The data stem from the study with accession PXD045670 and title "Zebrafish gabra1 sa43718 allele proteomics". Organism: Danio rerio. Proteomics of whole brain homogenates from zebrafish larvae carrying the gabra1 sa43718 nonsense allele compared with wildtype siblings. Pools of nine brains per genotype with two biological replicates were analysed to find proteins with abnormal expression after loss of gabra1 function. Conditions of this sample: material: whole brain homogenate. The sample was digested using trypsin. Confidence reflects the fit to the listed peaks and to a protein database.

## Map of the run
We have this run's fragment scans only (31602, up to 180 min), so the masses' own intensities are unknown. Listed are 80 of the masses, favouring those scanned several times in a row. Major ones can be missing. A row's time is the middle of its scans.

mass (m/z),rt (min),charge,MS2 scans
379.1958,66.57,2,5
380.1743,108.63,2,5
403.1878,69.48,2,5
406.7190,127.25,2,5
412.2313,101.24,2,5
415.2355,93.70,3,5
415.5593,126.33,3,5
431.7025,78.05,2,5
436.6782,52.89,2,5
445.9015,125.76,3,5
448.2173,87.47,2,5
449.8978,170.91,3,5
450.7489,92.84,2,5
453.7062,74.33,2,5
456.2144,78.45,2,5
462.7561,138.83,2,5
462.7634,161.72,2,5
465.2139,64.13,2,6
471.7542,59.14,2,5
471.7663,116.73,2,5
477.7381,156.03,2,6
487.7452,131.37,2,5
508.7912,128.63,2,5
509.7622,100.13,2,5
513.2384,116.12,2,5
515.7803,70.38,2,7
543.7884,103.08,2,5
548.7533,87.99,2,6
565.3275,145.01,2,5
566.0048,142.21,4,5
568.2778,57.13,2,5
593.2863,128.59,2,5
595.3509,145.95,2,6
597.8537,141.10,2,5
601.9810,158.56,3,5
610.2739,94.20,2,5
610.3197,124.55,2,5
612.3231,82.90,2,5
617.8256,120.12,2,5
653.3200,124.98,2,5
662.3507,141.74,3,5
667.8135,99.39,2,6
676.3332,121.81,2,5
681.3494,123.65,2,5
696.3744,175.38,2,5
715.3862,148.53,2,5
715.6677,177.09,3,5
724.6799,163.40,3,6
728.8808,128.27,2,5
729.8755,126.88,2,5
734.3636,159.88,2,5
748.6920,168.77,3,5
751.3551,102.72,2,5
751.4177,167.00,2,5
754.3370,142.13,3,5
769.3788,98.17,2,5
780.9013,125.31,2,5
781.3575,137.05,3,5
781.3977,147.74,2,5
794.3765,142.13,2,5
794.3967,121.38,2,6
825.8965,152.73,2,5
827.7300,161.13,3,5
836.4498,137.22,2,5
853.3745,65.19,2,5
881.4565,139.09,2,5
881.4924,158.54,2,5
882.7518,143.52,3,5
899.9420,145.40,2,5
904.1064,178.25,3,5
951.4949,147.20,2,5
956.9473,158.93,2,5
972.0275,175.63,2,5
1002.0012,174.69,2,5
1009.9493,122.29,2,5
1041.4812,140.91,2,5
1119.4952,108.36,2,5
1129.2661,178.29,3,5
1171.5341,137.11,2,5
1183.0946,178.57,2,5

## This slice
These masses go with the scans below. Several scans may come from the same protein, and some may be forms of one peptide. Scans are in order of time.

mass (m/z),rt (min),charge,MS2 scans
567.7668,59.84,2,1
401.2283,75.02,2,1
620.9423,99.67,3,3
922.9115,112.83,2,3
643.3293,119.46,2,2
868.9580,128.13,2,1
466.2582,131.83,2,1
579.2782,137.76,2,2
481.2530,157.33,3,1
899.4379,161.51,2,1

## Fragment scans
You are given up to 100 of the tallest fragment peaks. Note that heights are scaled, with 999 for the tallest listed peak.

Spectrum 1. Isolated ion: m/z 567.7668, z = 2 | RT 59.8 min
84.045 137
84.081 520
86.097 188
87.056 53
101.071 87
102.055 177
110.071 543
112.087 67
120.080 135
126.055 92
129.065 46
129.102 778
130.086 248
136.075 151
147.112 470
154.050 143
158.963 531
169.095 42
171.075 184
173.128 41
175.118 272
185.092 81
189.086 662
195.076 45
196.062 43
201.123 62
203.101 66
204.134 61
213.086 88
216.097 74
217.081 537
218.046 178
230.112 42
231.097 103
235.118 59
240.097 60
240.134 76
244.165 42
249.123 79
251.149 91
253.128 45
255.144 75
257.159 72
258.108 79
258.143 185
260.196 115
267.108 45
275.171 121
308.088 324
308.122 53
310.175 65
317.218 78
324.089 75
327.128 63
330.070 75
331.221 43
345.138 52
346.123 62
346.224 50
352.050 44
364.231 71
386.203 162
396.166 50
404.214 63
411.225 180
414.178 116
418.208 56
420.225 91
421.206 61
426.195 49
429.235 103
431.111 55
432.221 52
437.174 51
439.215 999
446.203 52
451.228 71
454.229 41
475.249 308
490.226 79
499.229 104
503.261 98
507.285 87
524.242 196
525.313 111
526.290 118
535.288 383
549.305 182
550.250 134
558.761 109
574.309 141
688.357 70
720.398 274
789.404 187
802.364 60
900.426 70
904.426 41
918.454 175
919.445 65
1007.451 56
Explained peaks:
147.112: y1
275.171: y2
404.214: y3
475.249: y4
574.309: y5
688.357: y6
789.404: y7
918.454: y8
524.242: y9 2+
217.081: b2
346.123: b3
129.102: y1-H2O
130.086: y1-NH3
257.159: y2-H2O
258.143: y2-NH3
386.203: y3-H2O
900.426: y8-H2O
189.086: a2
558.761: p-H2O 2+
327.128: int ETN-H2O
345.138: int ETN
84.045: immonium E-H2O
84.081: immonium K-NH3
87.056: immonium N
101.071: immonium Q
102.055: immonium E
Top candidate: SEETNVAEQK (confidence 0.99)
Source protein: cAMP-regulated phosphoprotein 19a (arpp19a, Q6PFV1)

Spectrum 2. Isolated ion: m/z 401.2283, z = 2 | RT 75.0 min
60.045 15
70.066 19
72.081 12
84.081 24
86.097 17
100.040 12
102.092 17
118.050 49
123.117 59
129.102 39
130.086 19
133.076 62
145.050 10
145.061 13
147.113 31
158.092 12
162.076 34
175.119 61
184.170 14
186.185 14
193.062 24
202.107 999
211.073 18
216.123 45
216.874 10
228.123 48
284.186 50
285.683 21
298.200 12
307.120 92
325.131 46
Explained peaks:
147.113: y1
285.683: y6 2+
145.061: b2
129.102: y1-H2O
130.086: y1-NH3
60.045: a1
70.066: immonium P
84.081: immonium K-NH3
86.097: immonium L/I
Top candidate: SGSPAAIAK (confidence 0.90)
Source protein: calcium/calmodulin-dependent protein kinase (camk2a, A0AB32TEY8)

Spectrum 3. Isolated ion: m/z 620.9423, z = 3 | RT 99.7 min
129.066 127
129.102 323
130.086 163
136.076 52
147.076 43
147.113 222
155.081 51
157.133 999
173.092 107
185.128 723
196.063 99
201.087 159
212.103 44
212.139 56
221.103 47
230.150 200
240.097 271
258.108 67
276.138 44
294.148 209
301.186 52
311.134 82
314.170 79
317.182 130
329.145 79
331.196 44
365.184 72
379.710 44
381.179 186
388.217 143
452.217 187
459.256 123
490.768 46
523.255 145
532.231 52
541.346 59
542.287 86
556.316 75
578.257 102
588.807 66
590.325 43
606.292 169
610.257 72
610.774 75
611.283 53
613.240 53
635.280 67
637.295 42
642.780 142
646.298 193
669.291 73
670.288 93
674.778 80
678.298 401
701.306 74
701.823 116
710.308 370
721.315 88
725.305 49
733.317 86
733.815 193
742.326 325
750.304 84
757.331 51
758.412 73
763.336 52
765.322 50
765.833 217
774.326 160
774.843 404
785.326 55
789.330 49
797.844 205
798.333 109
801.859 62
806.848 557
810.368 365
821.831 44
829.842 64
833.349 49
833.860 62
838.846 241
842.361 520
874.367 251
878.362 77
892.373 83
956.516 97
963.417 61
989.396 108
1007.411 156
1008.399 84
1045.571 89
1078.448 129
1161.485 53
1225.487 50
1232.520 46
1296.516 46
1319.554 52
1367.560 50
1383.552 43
Explained peaks:
147.113: y1
381.179: y3
452.217: y4
523.255: y5
670.288: y6
610.257: y10 2+
674.778: y11 2+
774.326: y13 2+
838.846: y14 2+
874.367: y15 2+
185.128: b2
314.170: b3
129.102: y1-H2O
130.086: y1-NH3
606.292: y6-CH4SO
721.315: y7-CH4SO
578.257: y10-CH4SO 2+
642.780: y11-CH4SO 2+
742.326: y13-CH4SO 2+
765.322: y13-H2O 2+
806.848: y14-CH4SO 2+
829.842: y14-H2O 2+
842.361: y15-CH4SO 2+
157.133: a2
311.134: int AEQ-H2O
329.145: int AEQ
136.076: immonium Y
Top candidate: LAEQAERYDDM(ox)AAAM(diox)K (confidence 0.90)
Source protein: 14-3-3 protein beta/alpha-B (ywhabb, Q7T356) (or a close relative)

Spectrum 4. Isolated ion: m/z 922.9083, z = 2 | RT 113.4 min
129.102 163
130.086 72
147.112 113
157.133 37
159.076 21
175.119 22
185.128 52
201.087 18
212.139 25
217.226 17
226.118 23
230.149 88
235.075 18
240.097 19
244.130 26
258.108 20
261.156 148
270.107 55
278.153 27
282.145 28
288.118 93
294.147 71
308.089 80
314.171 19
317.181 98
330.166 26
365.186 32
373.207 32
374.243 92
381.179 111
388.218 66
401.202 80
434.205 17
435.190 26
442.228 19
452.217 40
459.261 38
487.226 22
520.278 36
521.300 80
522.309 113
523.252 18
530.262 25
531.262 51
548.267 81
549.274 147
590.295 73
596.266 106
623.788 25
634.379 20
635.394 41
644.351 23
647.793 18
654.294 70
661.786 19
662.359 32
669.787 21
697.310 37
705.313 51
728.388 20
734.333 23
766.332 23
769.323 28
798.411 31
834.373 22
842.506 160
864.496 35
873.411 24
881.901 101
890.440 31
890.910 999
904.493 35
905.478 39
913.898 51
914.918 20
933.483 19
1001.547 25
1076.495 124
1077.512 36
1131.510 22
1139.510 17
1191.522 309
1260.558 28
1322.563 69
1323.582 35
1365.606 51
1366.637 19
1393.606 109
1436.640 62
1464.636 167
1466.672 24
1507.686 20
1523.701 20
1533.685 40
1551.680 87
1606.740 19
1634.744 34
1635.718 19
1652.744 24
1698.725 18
Explained peaks:
147.112: y1
294.147: y2
381.179: y3
452.217: y4
523.252: y5
654.294: y6
769.323: y7
766.332: y13 2+
185.128: b2
314.171: b3
442.228: b4
798.411: b7
1076.495: b9
1191.522: b10
596.266: b10 2+
1322.563: b11
661.786: b11 2+
1393.606: b12
697.310: b12 2+
1464.636: b13
1551.680: b14
1698.725: b15
129.102: y1-H2O
130.086: y1-NH3
230.149: y2-CH4SO
317.181: y3-CH4SO
388.218: y4-CH4SO
434.205: y4-H2O
435.190: y4-NH3
590.295: y6-CH4SO
1139.510: y10-CH4SO
734.333: y13-CH4SO 2+
157.133: a2
1365.606: a12
1436.640: a13
890.910: p-CH4SO 2+
913.898: p-H2O 2+
Top candidate: LAEQAERYDDMAASM(ox)K (confidence 0.85); else anything else (confidence 0.15)
Source protein: 14-3-3 protein beta/alpha-A (ywhaba, Q5PRD0)

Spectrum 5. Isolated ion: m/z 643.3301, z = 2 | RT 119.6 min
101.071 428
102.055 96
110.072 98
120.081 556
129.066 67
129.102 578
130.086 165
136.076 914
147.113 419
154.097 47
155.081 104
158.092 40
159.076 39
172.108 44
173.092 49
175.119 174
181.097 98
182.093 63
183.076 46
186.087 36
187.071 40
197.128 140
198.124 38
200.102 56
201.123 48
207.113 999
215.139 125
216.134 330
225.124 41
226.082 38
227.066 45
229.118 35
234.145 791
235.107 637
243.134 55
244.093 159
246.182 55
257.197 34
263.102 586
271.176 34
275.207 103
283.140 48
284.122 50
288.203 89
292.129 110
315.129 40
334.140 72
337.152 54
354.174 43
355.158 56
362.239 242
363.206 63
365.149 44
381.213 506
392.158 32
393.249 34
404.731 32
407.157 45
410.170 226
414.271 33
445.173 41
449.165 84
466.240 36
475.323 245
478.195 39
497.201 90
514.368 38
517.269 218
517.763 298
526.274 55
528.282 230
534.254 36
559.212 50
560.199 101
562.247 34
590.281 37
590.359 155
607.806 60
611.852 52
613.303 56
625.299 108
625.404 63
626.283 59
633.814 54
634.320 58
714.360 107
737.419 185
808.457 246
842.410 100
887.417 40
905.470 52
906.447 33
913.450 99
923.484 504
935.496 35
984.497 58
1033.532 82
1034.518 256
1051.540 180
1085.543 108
Explained peaks:
147.113: y1
275.207: y2
362.239: y3
475.323: y4
737.419: y6
808.457: y7
404.731: y7 2+
923.484: y8
1051.540: y9
526.274: y9 2+
607.806: y10 2+
235.107: b2
478.195: b4
129.102: y1-H2O
130.086: y1-NH3
257.197: y2-H2O
905.470: y8-H2O
1033.532: y9-H2O
1034.518: y9-NH3
517.269: y9-H2O 2+
517.763: y9-NH3 2+
207.113: a2
634.320: p-H2O 2+
159.076: int DA-CO
187.071: int DA
198.124: int SK-H2O
201.123: int IS
216.134: int SK
229.118: int DI
244.093: int QD
263.102: int FD
292.129: int YQ
315.129: int QDA
334.140: int DAF
407.157: int YQD
449.165: int DAFD
101.071: immonium Q
120.081: immonium F
136.076: immonium Y
Top candidate: AYQDAFDISKK (confidence 0.90)
Source protein: 14-3-3 protein beta/alpha-B (ywhabb, Q7T356)

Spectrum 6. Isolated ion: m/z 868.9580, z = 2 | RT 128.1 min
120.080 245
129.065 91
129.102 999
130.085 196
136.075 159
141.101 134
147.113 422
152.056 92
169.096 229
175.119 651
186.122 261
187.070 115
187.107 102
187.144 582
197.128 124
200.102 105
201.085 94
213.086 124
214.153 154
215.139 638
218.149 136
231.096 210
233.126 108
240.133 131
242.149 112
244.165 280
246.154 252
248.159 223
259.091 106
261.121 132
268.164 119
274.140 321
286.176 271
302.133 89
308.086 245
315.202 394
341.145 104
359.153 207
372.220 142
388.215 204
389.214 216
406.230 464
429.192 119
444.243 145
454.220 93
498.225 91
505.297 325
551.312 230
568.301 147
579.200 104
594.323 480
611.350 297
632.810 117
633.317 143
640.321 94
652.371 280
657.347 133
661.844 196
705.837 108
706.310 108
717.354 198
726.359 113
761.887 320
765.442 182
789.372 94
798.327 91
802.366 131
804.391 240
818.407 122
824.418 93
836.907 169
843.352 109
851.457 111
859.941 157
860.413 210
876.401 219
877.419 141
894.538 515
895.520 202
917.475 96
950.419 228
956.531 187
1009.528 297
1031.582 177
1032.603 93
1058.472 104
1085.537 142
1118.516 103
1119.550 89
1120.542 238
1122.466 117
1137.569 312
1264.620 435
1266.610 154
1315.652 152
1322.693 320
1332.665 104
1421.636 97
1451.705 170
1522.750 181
Explained peaks:
147.113: y1
248.159: y2
406.230: y4
505.297: y5
652.371: y6
765.442: y7
1009.528: y9
1137.569: y10
1322.693: y12
661.844: y12 2+
726.359: y13 2+
1522.750: y14
761.887: y14 2+
215.139: b2
286.176: b3
1085.537: b10
129.102: y1-H2O
130.085: y1-NH3
388.215: y4-H2O
1119.550: y10-H2O
1120.542: y10-NH3
717.354: y13-H2O 2+
197.128: b2-H2O
268.164: b3-H2O
657.347: b12-H2O 2+
187.144: a2
859.941: p-H2O 2+
120.080: immonium F
Top candidate: TLAEGKQDELFVGTTK (confidence 0.99)
Source protein: Echinoderm microtubule-associated protein-like 2 (eml2, Q4KMH7)

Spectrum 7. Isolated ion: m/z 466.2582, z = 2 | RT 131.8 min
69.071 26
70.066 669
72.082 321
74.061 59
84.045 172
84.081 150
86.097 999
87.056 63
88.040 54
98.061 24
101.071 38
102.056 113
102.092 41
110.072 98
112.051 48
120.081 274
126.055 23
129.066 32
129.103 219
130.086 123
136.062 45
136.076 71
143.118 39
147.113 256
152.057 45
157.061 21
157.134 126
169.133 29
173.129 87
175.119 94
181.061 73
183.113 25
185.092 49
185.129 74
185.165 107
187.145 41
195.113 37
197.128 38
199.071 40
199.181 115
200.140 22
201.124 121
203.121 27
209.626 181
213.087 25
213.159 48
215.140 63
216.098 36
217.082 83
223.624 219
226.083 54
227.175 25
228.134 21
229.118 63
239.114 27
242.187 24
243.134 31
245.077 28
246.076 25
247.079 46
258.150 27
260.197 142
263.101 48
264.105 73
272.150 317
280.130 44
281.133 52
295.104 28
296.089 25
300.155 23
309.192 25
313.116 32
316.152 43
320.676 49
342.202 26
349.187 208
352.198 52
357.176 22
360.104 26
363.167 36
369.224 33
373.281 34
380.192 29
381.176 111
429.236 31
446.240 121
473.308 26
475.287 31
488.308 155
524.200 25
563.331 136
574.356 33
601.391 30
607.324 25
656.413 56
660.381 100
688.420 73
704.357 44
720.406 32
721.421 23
Explained peaks:
147.113: y1
260.197: y2
373.281: y3
488.308: y4
601.391: y5
688.420: y6
129.103: y1-H2O
130.086: y1-NH3
242.187: y2-H2O
226.083: b2-H2O
313.116: b3-H2O
102.056: a1
216.098: a2
316.152: int SID
342.202: int IDI
429.236: int SIDI
84.045: immonium E-H2O
84.081: immonium K-NH3
86.097: immonium L/I
87.056: immonium N
88.040: immonium D
Top candidate: ENSIDILK (confidence 0.50); else ENSIDIIK (confidence 0.50)
Source protein: LOW QUALITY PROTEIN: uncharacterized protein il4r.2 (il4r.2, A0AC58J3H9)

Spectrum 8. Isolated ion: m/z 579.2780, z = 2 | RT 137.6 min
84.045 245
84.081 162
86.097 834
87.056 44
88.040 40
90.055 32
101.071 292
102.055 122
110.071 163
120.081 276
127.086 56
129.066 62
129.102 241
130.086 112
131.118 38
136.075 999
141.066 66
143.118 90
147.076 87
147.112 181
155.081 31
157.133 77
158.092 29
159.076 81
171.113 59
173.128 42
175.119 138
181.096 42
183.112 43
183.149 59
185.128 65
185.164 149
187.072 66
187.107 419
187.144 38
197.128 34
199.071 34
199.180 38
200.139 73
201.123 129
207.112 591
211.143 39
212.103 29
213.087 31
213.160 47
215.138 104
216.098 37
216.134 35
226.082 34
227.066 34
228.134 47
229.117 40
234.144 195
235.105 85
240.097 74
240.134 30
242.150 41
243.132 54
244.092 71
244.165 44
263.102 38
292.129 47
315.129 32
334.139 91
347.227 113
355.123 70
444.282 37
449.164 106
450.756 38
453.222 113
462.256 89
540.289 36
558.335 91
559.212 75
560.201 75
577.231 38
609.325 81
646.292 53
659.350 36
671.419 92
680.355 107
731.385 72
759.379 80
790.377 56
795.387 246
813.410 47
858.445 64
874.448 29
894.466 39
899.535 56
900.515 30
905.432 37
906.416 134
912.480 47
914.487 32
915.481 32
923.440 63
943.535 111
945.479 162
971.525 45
Relative to scan 5, the neutral mass is about 128.10 Da lighter. The peaks in common include scan 5's b2 and y1. Shifted by that mass: scan 5's y4 to 347.227 (y3 here), y6 to 609.325 (y5 here), y7 to 680.355 (y6 here), y8 to 795.387 (y7 here), y9 to 923.440 (y8 here).
Explained peaks:
147.112: y1
234.144: y2
347.227: y3
462.256: y4
609.325: y5
680.355: y6
795.387: y7
923.440: y8
235.105: b2
129.102: y1-H2O
130.086: y1-NH3
216.134: y2-H2O
905.432: y8-H2O
453.222: y8-H2O 2+
207.112: a2
159.076: int DA-CO
173.128: int IS-CO
183.112: int IS-H2O
187.072: int DA
201.123: int IS
216.098: int QD-CO
229.117: int DI
244.092: int QD
263.102: int FD
292.129: int YQ
315.129: int QDA
334.139: int DAF
449.164: int DAFD
84.045: immonium Q-NH3
84.081: immonium K-NH3
86.097: immonium L/I
88.040: immonium D
101.071: immonium Q
120.081: immonium F
136.075: immonium Y
Top candidate: AYQDAFDISK (confidence 0.99)
Source protein: 14-3-3 protein beta/alpha-B (ywhabb, Q7T356)

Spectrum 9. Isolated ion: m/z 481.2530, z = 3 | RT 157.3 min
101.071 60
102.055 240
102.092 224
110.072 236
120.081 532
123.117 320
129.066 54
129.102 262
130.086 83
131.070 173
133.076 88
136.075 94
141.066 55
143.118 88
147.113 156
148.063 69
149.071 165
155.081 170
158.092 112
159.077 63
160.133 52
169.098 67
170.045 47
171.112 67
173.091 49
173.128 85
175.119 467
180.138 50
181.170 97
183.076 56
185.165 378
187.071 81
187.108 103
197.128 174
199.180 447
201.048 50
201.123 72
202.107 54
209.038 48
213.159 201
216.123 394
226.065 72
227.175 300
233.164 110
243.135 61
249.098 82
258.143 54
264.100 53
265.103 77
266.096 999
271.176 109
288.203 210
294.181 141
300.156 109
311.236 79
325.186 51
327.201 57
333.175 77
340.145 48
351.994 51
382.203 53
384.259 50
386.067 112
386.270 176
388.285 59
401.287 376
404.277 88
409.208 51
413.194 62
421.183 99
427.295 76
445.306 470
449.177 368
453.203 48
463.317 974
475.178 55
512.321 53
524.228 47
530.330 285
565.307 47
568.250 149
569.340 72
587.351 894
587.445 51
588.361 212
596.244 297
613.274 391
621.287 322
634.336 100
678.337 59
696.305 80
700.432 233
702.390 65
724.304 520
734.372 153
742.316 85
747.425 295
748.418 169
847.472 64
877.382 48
Explained peaks:
175.119: y1
288.203: y2
401.287: y3
530.330: y4
587.351: y5
294.181: y5 2+
700.432: y6
742.316: b6
158.092: y1-NH3
271.176: y2-NH3
384.259: y3-NH3
512.321: y4-H2O
569.340: y5-H2O
183.076: b2-H2O
449.177: b4-H2O
596.244: b5-H2O
724.304: b6-H2O
102.055: a1
173.091: a2
300.156: int LGE
413.194: int HFQ
101.071: immonium Q
110.072: immonium H
120.081: immonium F
Top candidate: EAEHFQLGELLR (confidence 0.99)
Source protein: BTB/POZ domain-containing protein KCTD8 (kctd8, Q3L1G3)

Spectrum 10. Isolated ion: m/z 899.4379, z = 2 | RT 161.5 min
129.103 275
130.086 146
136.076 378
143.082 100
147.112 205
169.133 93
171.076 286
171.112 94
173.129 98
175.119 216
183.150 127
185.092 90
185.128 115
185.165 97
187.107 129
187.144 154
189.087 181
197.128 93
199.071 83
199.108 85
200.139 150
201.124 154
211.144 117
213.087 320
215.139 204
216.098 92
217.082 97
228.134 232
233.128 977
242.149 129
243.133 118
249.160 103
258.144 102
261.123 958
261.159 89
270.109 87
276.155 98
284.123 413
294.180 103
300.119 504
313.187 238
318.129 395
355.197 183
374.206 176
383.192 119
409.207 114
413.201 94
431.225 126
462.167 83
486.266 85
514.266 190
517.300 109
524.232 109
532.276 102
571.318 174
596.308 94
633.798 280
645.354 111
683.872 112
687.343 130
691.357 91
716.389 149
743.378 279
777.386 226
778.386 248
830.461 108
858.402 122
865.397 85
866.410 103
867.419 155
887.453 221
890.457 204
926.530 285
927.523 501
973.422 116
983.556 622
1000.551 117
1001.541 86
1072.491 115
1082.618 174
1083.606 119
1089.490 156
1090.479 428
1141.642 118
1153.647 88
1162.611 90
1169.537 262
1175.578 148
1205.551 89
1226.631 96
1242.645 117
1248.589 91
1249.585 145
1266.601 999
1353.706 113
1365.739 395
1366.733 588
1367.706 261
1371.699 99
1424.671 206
Explained peaks:
147.112: y1
596.308: y5
743.378: y6
858.402: y7
973.422: y8
1072.491: y9
1169.537: y10
1266.601: y11
633.798: y11 2+
1424.671: y13
261.123: b2
374.206: b3
431.225: b4
532.276: b5
129.103: y1-H2O
130.086: y1-NH3
1248.589: y11-H2O
1249.585: y11-NH3
514.266: b5-H2O
233.128: a2
294.180: int PPV
409.207: int PPVD
524.232: int PPVDD
136.076: immonium Y
Top candidate: PYLGTPPVDDFYQGTK (confidence 0.90)

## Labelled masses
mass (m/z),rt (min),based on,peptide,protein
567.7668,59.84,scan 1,SEETNVAEQK,arpp19a
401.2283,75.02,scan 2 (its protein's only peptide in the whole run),SGSPAAIAK,camk2a (rests on one peptide)
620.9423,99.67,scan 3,LAEQAERYDDM(ox)AAAM(diox)K,ywhabb (or a close relative)
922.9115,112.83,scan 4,LAEQAERYDDMAASM(ox)K,ywhaba
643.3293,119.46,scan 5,AYQDAFDISKK,ywhabb
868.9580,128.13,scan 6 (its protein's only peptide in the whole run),TLAEGKQDELFVGTTK,eml2 (rests on one peptide)
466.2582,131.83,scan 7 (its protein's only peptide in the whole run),ENSIDILK (I or L uncertain),il4r.2 (rests on one peptide)
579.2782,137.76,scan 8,AYQDAFDISK,ywhabb
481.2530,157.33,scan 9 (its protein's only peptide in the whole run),EAEHFQLGELLR,kctd8 (rests on one peptide)
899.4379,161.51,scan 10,PYLGTPPVDDFYQGTK,-

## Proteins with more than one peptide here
- Scans 3, 5 and 8: 3 peptides of 14-3-3 protein beta/alpha-B (ywhabb, Q7T356). These scans cover residues 12-27 and 148-158 of its 242 residues. 1 of the peptides could also come from a close relative.